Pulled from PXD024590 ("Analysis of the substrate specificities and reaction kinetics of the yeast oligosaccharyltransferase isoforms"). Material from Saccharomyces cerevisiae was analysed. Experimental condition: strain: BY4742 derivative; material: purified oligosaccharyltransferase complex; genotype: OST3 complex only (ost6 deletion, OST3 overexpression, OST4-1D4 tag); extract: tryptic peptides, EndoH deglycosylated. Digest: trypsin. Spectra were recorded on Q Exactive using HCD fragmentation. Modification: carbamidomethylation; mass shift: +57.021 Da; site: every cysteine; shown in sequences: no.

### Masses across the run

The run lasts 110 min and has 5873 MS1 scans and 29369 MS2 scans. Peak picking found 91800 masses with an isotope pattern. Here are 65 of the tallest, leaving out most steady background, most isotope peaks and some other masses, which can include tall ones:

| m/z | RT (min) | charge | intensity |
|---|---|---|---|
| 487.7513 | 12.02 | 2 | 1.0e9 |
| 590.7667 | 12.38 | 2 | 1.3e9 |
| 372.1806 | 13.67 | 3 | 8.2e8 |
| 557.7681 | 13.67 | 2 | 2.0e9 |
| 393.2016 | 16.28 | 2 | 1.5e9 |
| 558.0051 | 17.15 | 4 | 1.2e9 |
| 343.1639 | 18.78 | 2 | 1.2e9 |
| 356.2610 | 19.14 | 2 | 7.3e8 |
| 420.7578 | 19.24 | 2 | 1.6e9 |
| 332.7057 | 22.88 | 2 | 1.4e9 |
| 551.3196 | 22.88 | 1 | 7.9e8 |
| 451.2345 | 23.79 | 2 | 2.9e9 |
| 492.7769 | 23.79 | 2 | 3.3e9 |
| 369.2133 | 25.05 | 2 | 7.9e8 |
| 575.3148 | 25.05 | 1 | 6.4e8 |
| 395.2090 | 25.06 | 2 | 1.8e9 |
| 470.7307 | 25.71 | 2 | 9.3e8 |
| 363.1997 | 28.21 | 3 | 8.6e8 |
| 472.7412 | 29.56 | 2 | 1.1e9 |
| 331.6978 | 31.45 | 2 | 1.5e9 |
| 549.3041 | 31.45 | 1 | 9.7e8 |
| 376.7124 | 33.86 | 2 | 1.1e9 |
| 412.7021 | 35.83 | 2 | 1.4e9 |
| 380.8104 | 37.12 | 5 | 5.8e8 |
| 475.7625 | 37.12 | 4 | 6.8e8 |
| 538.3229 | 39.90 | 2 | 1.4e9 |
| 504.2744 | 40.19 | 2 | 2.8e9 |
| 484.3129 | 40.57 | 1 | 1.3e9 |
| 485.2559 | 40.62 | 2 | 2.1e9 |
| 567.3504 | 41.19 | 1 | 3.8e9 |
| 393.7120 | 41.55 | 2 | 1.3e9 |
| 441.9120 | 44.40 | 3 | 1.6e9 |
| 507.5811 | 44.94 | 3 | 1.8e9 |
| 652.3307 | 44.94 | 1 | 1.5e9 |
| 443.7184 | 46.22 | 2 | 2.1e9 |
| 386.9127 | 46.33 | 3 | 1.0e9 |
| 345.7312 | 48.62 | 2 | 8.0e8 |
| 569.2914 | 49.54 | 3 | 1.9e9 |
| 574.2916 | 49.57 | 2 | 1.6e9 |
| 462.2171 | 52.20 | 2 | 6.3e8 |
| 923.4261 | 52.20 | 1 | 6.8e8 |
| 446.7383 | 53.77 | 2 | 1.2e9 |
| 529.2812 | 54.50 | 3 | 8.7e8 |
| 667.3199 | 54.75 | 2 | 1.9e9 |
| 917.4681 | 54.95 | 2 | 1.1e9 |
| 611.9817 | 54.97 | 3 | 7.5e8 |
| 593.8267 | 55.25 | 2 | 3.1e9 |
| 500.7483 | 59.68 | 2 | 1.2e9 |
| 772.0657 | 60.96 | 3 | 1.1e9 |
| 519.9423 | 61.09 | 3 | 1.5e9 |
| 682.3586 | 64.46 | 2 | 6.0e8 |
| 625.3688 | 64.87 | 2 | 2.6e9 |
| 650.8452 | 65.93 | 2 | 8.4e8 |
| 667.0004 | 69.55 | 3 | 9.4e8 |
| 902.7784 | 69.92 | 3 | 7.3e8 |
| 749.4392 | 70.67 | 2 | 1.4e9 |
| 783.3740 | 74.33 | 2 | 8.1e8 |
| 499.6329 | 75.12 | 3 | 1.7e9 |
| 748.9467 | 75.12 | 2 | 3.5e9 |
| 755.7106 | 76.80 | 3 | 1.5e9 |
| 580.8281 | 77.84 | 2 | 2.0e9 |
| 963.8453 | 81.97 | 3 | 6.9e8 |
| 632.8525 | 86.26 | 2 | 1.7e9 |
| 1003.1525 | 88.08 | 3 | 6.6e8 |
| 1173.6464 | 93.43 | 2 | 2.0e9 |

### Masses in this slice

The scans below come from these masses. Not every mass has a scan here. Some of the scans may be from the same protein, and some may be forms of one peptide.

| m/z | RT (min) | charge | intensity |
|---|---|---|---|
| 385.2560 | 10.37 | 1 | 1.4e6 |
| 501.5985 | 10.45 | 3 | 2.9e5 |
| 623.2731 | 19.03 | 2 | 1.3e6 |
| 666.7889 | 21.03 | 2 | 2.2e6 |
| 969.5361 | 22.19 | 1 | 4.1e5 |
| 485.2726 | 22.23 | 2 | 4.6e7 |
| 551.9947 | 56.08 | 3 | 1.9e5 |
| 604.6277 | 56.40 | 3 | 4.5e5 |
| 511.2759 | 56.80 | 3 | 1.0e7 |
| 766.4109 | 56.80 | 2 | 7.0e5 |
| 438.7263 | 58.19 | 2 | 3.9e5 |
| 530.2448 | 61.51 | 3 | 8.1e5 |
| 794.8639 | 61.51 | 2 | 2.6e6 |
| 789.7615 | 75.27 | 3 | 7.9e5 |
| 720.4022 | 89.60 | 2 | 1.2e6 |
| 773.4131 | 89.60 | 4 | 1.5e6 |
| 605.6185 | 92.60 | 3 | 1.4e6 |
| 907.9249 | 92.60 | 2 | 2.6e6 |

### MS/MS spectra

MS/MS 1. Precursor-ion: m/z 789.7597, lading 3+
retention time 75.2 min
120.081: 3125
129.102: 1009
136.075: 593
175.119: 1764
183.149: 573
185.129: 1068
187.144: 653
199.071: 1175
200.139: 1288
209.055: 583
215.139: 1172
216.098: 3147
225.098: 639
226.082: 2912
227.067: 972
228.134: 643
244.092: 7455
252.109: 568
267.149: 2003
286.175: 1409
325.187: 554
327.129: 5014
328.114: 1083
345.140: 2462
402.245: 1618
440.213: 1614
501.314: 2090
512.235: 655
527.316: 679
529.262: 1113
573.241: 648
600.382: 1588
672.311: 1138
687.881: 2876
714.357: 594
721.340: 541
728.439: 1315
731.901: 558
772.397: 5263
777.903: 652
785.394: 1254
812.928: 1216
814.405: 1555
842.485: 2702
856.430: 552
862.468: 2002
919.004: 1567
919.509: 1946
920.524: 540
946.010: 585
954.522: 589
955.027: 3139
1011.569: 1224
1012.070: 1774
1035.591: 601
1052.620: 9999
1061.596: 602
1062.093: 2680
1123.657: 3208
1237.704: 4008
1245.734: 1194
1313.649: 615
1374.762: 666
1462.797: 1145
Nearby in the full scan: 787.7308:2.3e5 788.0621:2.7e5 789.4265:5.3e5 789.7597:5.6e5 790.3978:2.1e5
Fragment matches: nothing assigned
Proposed peptide: unidentified

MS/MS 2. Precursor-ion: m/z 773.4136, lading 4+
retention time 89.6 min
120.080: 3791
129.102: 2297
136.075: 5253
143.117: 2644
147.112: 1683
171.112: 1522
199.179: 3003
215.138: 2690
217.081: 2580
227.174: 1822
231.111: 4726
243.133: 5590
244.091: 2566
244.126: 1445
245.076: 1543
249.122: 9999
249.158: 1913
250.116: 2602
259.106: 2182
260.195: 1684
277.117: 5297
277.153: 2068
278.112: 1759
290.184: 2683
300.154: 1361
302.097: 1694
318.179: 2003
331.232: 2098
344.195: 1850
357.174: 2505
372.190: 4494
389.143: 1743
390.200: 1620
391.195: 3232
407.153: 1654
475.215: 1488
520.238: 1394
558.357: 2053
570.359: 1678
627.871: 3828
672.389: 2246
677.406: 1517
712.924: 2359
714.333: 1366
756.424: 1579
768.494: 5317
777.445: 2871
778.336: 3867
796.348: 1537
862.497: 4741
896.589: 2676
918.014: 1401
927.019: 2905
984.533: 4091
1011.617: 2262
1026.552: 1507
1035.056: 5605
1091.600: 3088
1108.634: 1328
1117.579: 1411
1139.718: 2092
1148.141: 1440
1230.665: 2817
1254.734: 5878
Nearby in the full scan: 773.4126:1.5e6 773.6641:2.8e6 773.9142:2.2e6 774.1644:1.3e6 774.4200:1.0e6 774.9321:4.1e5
Fragment matches: nothing assigned
Proposed peptide: none found
Several fragments fit a peptide of similar m/z: EFLENYLLTDEGLEAVNKDKPLGAVALK (4+, m/z 773.17): y(1) 147.112, y(2) 260.195, b(2) 277.117, y(3) 331.232, b(3) 390.200, y(6) 558.357, y(8) 768.494, b(6) 796.348, y(9) 896.589, y(10) 1011.617, y(11) 1139.718

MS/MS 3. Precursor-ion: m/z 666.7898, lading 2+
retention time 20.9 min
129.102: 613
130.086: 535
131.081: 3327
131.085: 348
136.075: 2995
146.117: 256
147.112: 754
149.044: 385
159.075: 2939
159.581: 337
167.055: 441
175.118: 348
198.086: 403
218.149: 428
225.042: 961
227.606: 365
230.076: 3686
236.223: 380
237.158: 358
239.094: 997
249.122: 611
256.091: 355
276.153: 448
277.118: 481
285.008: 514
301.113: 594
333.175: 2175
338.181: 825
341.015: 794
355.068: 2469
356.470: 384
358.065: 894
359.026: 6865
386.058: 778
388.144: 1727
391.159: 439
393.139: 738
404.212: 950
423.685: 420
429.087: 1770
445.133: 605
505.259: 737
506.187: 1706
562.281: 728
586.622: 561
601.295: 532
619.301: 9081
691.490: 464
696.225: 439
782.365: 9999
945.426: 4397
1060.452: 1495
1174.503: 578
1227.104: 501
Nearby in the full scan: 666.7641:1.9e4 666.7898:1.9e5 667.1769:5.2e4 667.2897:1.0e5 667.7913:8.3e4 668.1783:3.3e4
Fragment matches:
* 147.112 = y(1) +K
* 276.153 = y(2) +E
* 333.175 = y(3) +G
* 404.212 = y(4) +A
* 505.259 = y(5) +T
* 562.281 = y(6) +G
* 619.301 = y(7) +G
* 782.365 = y(8) +Y
* 945.426 = y(9) +Y
* 1060.452 = y(10) +D
* 1174.503 = y(11) +N
* 159.075 = b(2) +SA
* 388.144 = b(4) +ND
* 129.102 = y(1)-H2O
* 130.086 = y(1)-NH3
* 601.295 = y(7)-H2O
* 256.091 = b(3)-NH3
* 131.081 = a(2)
* 230.076 = int ND
* 301.113 = int AND
* 393.139 = int NDY
* 136.075 = imm(Y)
Proposed peptide: SANDYYGGTAGEK
Certainty: 99%
From: Lipid-anchored plasma membrane protein CPP1 (CPP1, P38216)

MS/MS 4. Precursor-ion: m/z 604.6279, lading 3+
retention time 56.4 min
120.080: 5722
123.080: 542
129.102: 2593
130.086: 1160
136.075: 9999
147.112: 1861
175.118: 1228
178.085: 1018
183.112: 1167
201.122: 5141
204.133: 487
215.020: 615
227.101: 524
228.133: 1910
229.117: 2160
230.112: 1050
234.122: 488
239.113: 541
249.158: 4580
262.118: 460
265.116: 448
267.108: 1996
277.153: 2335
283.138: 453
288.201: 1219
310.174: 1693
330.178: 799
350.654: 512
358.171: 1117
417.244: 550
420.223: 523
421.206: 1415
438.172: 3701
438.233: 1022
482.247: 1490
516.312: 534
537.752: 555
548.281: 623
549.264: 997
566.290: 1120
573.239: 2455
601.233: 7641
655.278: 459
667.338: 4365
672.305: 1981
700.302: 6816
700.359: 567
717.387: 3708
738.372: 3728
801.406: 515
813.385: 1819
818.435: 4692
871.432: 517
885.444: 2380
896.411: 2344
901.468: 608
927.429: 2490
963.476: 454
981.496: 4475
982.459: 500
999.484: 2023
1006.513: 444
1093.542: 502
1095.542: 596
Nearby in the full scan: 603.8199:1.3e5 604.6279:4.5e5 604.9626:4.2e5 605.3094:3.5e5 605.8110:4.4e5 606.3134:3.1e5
Fragment matches:
* 147.112 = y(1) +K
* 310.174 = y(2) +Y
* 438.233 = y(3) +Q
* 566.290 = y(4) +Q
* 667.338 = y(5) +T
* 738.372 = y(6) +A
* 885.444 = y(7) +F
* 999.484 = y(8) +N
* 267.108 = b(2) +HE
* 438.172 = b(4) +GN
* 601.233 = b(5) +Y
* 700.302 = b(6) +V
* 350.654 = b(6) 2+
* 813.385 = b(7) +L
* 927.429 = b(8) +N
* 537.752 = b(9) 2+ +F
* 129.102 = y(1)-H2O
* 130.086 = y(1)-NH3
* 420.223 = y(3)-H2O
* 421.206 = y(3)-NH3
* 548.281 = y(4)-H2O
* 549.264 = y(4)-NH3
* 982.459 = y(8)-NH3
* 1095.542 = y(9)-NH3
* 239.113 = a(2)
* 573.239 = a(5)
* 672.305 = a(6)
* 228.133 = int LN
* 230.112 = int TQ
* 234.122 = int NF-CO
* 262.118 = int NF
* 358.171 = int TQQ
* 120.080 = imm(F)
* 136.075 = imm(Y)
Proposed peptide: HEGNYVLNFATQQYK
Certainty: 99%
From: Ceramide synthase LAG1 (LAG1, P38703)
Probably mixed in: DLYTNSVELR (2+, m/z 605.31): y(1) 175.118, b(2) 229.117, y(2) 288.201, y(3) 417.244, y(4) 516.312, y(6) 717.387, y(7) 818.435, y(8) 981.496

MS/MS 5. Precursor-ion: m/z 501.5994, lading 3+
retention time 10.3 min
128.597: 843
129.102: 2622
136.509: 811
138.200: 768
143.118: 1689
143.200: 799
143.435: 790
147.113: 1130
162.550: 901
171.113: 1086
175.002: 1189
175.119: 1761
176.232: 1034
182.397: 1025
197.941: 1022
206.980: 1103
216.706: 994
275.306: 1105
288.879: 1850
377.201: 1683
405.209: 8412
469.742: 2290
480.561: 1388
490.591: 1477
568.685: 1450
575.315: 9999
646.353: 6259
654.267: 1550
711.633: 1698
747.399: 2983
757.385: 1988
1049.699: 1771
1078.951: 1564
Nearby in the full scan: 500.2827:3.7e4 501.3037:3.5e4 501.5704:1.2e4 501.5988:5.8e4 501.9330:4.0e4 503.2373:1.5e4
Fragment matches:
* 175.119 = y(1) +R
* 405.209 = y(3) +TE
* 575.315 = y(5) +GI
* 646.353 = y(6) +A
* 747.399 = y(7) +T
* 129.102 = b(2) 2+ +KK
* 143.118 = int GI-CO
* 171.113 = int GI
Proposed peptide: KKEEGSPTAGITER
Certainty: 90%
From: Diacylglycerol O-acyltransferase 1 (DGA1, Q08650)

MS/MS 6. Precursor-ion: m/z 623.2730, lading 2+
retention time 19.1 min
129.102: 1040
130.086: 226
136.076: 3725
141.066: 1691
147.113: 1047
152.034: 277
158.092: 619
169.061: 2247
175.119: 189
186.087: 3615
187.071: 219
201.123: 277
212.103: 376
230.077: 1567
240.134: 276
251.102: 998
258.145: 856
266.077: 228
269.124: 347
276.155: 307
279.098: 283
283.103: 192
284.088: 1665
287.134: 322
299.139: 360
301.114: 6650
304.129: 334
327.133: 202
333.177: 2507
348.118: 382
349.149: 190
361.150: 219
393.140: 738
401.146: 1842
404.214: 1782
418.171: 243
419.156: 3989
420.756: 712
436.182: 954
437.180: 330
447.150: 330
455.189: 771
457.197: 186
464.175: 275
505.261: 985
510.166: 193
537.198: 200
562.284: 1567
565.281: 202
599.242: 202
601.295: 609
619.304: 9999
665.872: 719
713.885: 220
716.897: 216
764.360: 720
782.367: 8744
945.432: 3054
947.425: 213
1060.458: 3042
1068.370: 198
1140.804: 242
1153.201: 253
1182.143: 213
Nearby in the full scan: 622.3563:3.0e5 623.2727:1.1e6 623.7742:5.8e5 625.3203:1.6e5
Relative to scan 3, the neutral mass is about 87.03 Da lighter. Recurring here: scan 3's y(3), y(4), y(5), y(6), y(7), y(8), y(9) and y(10). Moved by the same mass: scan 3's b(4) to 301.114 (b(3) here).
Fragment matches:
* 147.113 = y(1) +K
* 276.155 = y(2) +E
* 333.177 = y(3) +G
* 404.214 = y(4) +A
* 505.261 = y(5) +T
* 562.284 = y(6) +G
* 619.304 = y(7) +G
* 782.367 = y(8) +Y
* 945.432 = y(9) +Y
* 1060.458 = y(10) +D
* 186.087 = b(2) +AN
* 301.114 = b(3) +D
* 464.175 = b(4) +Y
* 129.102 = y(1)-H2O
* 130.086 = y(1)-NH3
* 258.145 = y(2)-H2O
* 601.295 = y(7)-H2O
* 764.360 = y(8)-H2O
* 169.061 = b(2)-NH3
* 283.103 = b(3)-H2O
* 284.088 = b(3)-NH3
* 447.150 = b(4)-NH3
* 158.092 = a(2)
* 436.182 = a(4)
* 187.071 = int GE
* 230.077 = int ND
* 251.102 = int DY-CO
* 279.098 = int DY
* 287.134 = int GGTA
* 299.139 = int YY-CO
* 327.133 = int YY
* 393.140 = int NDY
* 136.076 = imm(Y)
Proposed peptide: ANDYYGGTAGEK
Certainty: 99%
From: Lipid-anchored plasma membrane protein CPP1 (CPP1, P38216)

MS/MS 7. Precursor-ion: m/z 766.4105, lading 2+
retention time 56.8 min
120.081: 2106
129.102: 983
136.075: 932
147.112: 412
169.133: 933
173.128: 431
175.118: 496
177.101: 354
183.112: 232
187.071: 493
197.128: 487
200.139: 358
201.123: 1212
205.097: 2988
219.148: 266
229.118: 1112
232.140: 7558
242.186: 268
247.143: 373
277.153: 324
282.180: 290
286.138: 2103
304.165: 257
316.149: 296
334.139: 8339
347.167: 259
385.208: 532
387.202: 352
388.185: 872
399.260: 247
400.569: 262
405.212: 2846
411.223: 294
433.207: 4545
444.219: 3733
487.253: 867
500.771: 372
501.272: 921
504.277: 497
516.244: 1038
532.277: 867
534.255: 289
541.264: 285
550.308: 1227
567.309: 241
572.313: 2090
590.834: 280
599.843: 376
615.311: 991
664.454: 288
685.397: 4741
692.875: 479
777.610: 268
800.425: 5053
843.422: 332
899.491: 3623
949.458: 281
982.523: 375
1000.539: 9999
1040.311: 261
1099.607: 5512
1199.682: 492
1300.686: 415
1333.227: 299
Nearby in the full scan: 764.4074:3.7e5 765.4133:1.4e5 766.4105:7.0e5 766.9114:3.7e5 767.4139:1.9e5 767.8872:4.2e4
Fragment matches:
* 175.118 = y(1) +R
* 232.140 = y(2) +G
* 347.167 = y(3) +D
* 444.219 = y(4) +P
* 572.313 = y(5) +K
* 685.397 = y(6) +L
* 800.425 = y(7) +D
* 899.491 = y(8) +V
* 1000.539 = y(9) +T
* 500.771 = y(9) 2+
* 1099.607 = y(10) +V
* 550.308 = y(10) 2+
* 599.843 = y(11) 2+ +V
* 692.875 = y(13) 2+ +GE
* 205.097 = b(2) +FG
* 334.139 = b(3) +E
* 433.207 = b(4) +V
* 532.277 = b(5) +V
* 1300.686 = b(12)
* 982.523 = y(9)-H2O
* 590.834 = y(11)-H2O 2+
* 615.311 = b(6)-H2O
* 177.101 = a(2)
* 405.212 = a(4)
* 504.277 = a(5)
* 173.128 = int VT-CO
* 183.112 = int VT-H2O
* 187.071 = int GE
* 201.123 = int VT
* 229.118 = int EV
* 242.186 = int LK
* 286.138 = int GEV
* 316.149 = int TVD
* 385.208 = int GEVV
* 399.260 = int VVTV
* 120.081 = imm(F)
Proposed peptide: FGEVVTVDLKPDGR
Certainty: 99%
From: E3 ubiquitin-protein ligase RSP5 (RSP5, P39940)

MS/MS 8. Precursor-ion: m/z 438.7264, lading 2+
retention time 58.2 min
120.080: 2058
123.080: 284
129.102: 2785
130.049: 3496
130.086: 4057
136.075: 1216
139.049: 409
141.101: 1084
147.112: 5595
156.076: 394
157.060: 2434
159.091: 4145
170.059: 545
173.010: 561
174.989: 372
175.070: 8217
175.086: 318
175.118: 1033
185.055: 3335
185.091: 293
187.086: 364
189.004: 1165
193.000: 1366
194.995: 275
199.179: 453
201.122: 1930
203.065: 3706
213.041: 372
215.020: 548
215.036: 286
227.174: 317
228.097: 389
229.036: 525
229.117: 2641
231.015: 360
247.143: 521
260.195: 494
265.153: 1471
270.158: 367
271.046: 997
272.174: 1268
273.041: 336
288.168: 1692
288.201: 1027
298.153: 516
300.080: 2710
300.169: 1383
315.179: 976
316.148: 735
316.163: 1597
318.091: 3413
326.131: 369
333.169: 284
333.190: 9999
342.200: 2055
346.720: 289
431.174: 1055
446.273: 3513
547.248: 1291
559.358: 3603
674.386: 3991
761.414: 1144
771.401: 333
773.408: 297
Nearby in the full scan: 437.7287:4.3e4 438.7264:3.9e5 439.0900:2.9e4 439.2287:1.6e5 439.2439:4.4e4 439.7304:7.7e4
Fragment matches:
* 147.112 = y(1) +K
* 333.190 = y(2) +W
* 446.273 = y(3) +L
* 559.358 = y(4) +L
* 674.386 = y(5) +D
* 761.414 = y(6) +S
* 203.065 = b(2) +DS
* 318.091 = b(3) +D
* 431.174 = b(4) +L
* 129.102 = y(1)-H2O
* 130.086 = y(1)-NH3
* 315.179 = y(2)-H2O
* 316.163 = y(2)-NH3
* 185.055 = b(2)-H2O
* 300.080 = b(3)-H2O
* 175.070 = a(2)
* 199.179 = int LL-CO
* 201.122 = int DL-CO
* 227.174 = int LL
* 229.117 = int DL
* 272.174 = int LW-CO
* 300.169 = int LW
* 316.148 = int SDL
* 342.200 = int DLL
* 159.091 = imm(W)
Proposed peptide: DSDLLWK
Certainty: 99%
From: Ceramide synthase LAG1 (LAG1, P38703)

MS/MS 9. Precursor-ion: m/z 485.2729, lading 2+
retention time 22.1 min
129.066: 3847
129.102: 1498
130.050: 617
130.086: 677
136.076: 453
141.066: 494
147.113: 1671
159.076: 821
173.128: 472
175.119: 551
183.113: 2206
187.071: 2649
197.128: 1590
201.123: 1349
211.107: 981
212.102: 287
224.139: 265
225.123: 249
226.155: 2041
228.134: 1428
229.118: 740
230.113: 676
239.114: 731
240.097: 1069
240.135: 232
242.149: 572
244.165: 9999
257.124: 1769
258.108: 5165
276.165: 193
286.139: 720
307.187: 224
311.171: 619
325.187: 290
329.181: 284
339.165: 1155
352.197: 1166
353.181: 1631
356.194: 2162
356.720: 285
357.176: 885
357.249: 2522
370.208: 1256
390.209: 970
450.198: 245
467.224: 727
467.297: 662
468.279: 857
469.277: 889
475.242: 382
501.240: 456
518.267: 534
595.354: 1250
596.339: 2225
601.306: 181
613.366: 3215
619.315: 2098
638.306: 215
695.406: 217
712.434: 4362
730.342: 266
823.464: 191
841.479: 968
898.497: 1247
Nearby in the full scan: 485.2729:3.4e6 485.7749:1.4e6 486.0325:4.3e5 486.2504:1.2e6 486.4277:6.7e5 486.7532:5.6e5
Fragment matches:
* 147.113 = y(1) +K
* 244.165 = y(2) +P
* 357.249 = y(3) +L
* 613.366 = y(5) +QQ
* 307.187 = y(5) 2+
* 712.434 = y(6) +V
* 356.720 = y(6) 2+
* 841.479 = y(7) +E
* 898.497 = y(8) +G
* 129.066 = b(2) +AG
* 258.108 = b(3) +E
* 357.176 = b(4) +V
* 129.102 = y(1)-H2O
* 130.086 = y(1)-NH3
* 226.155 = y(2)-H2O
* 467.297 = y(4)-H2O
* 468.279 = y(4)-NH3
* 596.339 = y(5)-NH3
* 695.406 = y(6)-NH3
* 823.464 = y(7)-H2O
* 240.097 = b(3)-H2O
* 339.165 = b(4)-H2O
* 467.224 = b(5)-H2O
* 230.113 = a(3)
* 329.181 = a(4)
* 159.076 = int GE-CO
* 187.071 = int GE
* 201.123 = int EV-CO
* 211.107 = int EV-H2O
* 228.134 = int VQ
* 229.118 = int EV
* 242.149 = int QL
* 257.124 = int QQ
* 286.139 = int GEV
* 356.194 = int VQQ
* 370.208 = int QQL
* 469.277 = int VQQL
Proposed peptide: AGEVQQLPK
Certainty: 99%
From: E3 ubiquitin-protein ligase RSP5 (RSP5, P39940)

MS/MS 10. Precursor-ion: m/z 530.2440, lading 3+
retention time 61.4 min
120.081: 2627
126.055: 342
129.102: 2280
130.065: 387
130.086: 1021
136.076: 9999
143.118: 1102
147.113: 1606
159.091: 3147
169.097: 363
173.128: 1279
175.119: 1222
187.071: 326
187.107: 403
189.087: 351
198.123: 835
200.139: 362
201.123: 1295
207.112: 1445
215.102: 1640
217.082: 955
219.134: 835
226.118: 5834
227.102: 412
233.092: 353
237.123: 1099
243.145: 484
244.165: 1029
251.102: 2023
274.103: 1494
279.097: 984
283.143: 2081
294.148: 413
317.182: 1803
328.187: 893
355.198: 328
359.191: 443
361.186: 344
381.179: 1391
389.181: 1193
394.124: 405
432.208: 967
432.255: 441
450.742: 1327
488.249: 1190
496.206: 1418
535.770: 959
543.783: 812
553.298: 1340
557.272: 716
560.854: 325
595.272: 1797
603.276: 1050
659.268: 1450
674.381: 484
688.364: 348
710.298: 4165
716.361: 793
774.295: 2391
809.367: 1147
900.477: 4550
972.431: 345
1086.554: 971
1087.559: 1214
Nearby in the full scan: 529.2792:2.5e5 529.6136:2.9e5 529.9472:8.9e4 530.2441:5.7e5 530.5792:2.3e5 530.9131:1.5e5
Fragment matches:
* 147.113 = y(1) +K
* 294.148 = y(2) +M(+15.99)
* 381.179 = y(3) +S
* 496.206 = y(4) +D
* 659.268 = y(5) +Y
* 774.295 = y(6) +D
* 215.102 = b(2) +VD
* 328.187 = b(3) +L
* 553.298 = b(5) +PQ
* 716.361 = b(6) +Y
* 129.102 = y(1)-H2O
* 130.086 = y(1)-NH3
* 317.182 = y(3)-CH4SO
* 432.208 = y(4)-CH4SO
* 595.272 = y(5)-CH4SO
* 710.298 = y(6)-CH4SO
* 809.367 = y(7)-CH4SO
* 972.431 = y(8)-CH4SO
* 187.107 = a(2)
* 688.364 = a(6)
* 389.181 = int PQY
* 394.124 = int DYD
* 488.249 = int PQYV
* 603.276 = int PQYVD
* 136.076 = imm(Y)
Proposed peptide: VDLPQYVDYDSM(+15.99)K
Certainty: 99%
From: E3 ubiquitin-protein ligase RSP5 (RSP5, P39940)

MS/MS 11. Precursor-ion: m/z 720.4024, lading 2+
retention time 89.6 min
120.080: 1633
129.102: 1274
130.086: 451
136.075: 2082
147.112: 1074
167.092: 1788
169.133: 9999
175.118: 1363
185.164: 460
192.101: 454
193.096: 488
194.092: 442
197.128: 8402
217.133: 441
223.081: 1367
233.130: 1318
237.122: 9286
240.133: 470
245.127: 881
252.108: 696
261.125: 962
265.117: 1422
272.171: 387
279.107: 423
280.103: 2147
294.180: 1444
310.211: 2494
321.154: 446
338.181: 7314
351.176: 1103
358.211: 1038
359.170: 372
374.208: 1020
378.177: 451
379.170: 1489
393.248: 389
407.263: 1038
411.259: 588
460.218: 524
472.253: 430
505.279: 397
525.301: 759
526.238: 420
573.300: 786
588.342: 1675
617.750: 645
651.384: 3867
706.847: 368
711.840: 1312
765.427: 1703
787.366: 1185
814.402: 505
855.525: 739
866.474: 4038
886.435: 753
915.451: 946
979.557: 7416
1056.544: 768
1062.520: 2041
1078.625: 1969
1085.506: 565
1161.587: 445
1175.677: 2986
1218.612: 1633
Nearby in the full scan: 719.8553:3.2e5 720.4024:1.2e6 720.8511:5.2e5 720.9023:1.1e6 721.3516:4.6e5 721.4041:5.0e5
Fragment matches:
* 147.112 = y(1) +K
* 294.180 = y(2) +F
* 407.263 = y(3) +L
* 651.384 = y(5) +PF
* 765.427 = y(6) +N
* 866.474 = y(7) +T
* 979.557 = y(8) +I
* 1078.625 = y(9) +V
* 1175.677 = y(10) +P
* 588.342 = y(10) 2+
* 265.117 = b(2) +TY
* 129.102 = y(1)-H2O
* 130.086 = y(1)-NH3
* 237.122 = a(2)
* 310.211 = int PVI
* 358.211 = int PFL
* 359.170 = int NPF
* 411.259 = int PVIT
* 460.218 = int TNPF
* 472.253 = int NPFL
* 505.279 = int PFLF
* 525.301 = int PVITN
* 120.080 = imm(F)
* 136.075 = imm(Y)
Proposed peptide: TYPVITNPFLFK
Certainty: 99%
From: Ceramide synthase LAG1 (LAG1, P38703)

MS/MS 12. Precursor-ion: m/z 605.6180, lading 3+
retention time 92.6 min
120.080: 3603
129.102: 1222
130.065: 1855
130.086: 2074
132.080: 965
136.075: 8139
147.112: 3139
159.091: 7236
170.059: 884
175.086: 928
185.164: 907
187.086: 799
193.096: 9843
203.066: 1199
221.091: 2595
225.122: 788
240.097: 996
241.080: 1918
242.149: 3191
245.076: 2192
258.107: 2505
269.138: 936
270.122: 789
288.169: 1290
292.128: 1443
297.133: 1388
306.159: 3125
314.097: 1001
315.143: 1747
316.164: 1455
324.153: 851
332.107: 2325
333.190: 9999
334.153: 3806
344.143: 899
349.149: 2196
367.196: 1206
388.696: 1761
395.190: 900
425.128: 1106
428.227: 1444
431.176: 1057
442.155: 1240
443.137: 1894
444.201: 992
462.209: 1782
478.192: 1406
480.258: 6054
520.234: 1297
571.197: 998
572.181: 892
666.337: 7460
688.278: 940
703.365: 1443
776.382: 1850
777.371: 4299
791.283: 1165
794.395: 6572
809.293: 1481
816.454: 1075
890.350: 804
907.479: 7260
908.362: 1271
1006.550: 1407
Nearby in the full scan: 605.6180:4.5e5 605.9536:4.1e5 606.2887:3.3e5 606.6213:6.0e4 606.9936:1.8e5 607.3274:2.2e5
Fragment matches:
* 147.112 = y(1) +K
* 333.190 = y(2) +W
* 480.258 = y(3) +F
* 666.337 = y(4) +W
* 794.395 = y(5) +Q
* 907.479 = y(6) +I
* 1006.550 = y(7) +V
* 221.091 = b(2) +GY
* 349.149 = b(3) +Q
* 478.192 = b(4) +E
* 809.293 = b(7) +SDE
* 908.362 = b(8) +V
* 129.102 = y(1)-H2O
* 130.086 = y(1)-NH3
* 316.164 = y(2)-NH3
* 777.371 = y(5)-NH3
* 791.283 = b(7)-H2O
* 890.350 = b(8)-H2O
* 193.096 = a(2)
* 203.066 = int SD
* 240.097 = int QE-H2O
* 242.149 = int IQ
* 245.076 = int DE
* 258.107 = int QE
* 292.128 = int YQ
* 306.159 = int WF-CO
* 314.097 = int ESD-H2O
* 315.143 = int QW
* 332.107 = int ESD
* 334.153 = int WF
* 344.143 = int DEV
* 428.227 = int IQW
* 431.176 = int SDEV
* 462.209 = int QWF
* 520.234 = int WFW
* 120.080 = imm(F)
* 136.075 = imm(Y)
* 159.091 = imm(W)
Proposed peptide: GYQESDEVIQWFWK
Certainty: 99%
From: E3 ubiquitin-protein ligase RSP5 (RSP5, P39940)

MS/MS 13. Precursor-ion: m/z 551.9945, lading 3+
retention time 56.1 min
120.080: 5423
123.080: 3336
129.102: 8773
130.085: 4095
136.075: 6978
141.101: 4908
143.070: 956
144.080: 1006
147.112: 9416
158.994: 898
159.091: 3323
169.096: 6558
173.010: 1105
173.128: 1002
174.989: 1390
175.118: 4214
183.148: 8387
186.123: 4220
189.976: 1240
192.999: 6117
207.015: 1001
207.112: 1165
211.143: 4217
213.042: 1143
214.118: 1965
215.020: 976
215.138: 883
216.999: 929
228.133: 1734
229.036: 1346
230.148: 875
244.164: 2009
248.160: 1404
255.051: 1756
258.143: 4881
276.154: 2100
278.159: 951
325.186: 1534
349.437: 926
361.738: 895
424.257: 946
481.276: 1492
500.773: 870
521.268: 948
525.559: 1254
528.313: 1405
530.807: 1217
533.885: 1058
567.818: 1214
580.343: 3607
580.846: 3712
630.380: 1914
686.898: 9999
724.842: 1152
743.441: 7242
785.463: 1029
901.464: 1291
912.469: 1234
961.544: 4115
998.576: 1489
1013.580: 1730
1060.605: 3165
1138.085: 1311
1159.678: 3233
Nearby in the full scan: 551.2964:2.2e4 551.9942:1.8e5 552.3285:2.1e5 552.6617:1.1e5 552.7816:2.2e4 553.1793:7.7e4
Fragment matches:
* 147.112 = y(1) +K
* 276.154 = y(2) +E
* 961.544 = y(8)
* 481.276 = y(8) 2+
* 1060.605 = y(9) +V
* 530.807 = y(9) 2+
* 1159.678 = y(10) +V
* 580.343 = y(10) 2+
* 686.898 = y(12) 2+ +NV
* 743.441 = y(13) 2+ +I
* 528.313 = y(14) 3+ +P
* 169.096 = b(2) +AP
* 129.102 = y(1)-H2O
* 130.085 = y(1)-NH3
* 258.143 = y(2)-H2O
* 141.101 = a(2)
* 183.148 = int PI-CO
* 186.123 = int NV-CO
* 211.143 = int PI
* 214.118 = int NV
* 228.133 = int IN
* 325.186 = int PIN
* 424.257 = int PINV
* 136.075 = imm(Y)
* 580.846 = y(10) 2+ isotope
Proposed peptide: APINVVVGRPIYVEK
Certainty: 99%
From: Diacylglycerol O-acyltransferase 1 (DGA1, Q08650)

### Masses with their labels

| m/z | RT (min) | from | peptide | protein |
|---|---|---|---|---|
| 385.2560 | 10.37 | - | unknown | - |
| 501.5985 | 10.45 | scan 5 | KKEEGSPTAGITER | DGA1 |
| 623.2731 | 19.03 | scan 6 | ANDYYGGTAGEK | CPP1 |
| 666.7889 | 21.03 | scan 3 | SANDYYGGTAGEK | CPP1 |
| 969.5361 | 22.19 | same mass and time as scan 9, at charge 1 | AGEVQQLPK | RSP5 |
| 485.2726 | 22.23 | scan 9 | AGEVQQLPK | RSP5 |
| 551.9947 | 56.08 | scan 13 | APINVVVGRPIYVEK | DGA1 |
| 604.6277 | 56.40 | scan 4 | HEGNYVLNFATQQYK | LAG1 |
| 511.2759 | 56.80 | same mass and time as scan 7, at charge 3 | FGEVVTVDLKPDGR | RSP5 |
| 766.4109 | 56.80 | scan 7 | FGEVVTVDLKPDGR | RSP5 |
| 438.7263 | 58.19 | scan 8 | DSDLLWK | LAG1 |
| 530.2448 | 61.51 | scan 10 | VDLPQYVDYDSM(+15.99)K | RSP5 |
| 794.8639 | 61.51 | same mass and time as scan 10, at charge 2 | VDLPQYVDYDSM(+15.99)K | RSP5 |
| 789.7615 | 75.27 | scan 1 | unknown | - |
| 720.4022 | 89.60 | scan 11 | TYPVITNPFLFK | LAG1 |
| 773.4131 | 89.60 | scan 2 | unknown | - |
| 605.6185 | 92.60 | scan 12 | GYQESDEVIQWFWK | RSP5 |
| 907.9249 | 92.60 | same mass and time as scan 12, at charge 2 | GYQESDEVIQWFWK | RSP5 |

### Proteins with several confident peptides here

- Scans 3 and 6: 2 peptides of Lipid-anchored plasma membrane protein CPP1 (CPP1, P38216). These scans cover residues 2-14 of its 128 residues.
- Scans 4, 8 and 11: 3 peptides of Ceramide synthase LAG1 (LAG1, P38703). These scans cover residues 64-70, 210-221 and 335-349 of its 411 residues.
- Scans 5 and 13: 2 peptides of Diacylglycerol O-acyltransferase 1 (DGA1, Q08650). These scans cover residues 12-25 and 361-375 of its 418 residues.
- Scans 7, 9, 10 and 12: 4 peptides of E3 ubiquitin-protein ligase RSP5 (RSP5, P39940). These scans cover residues 618-631, 707-720, 765-773 and 781-793 of its 809 residues.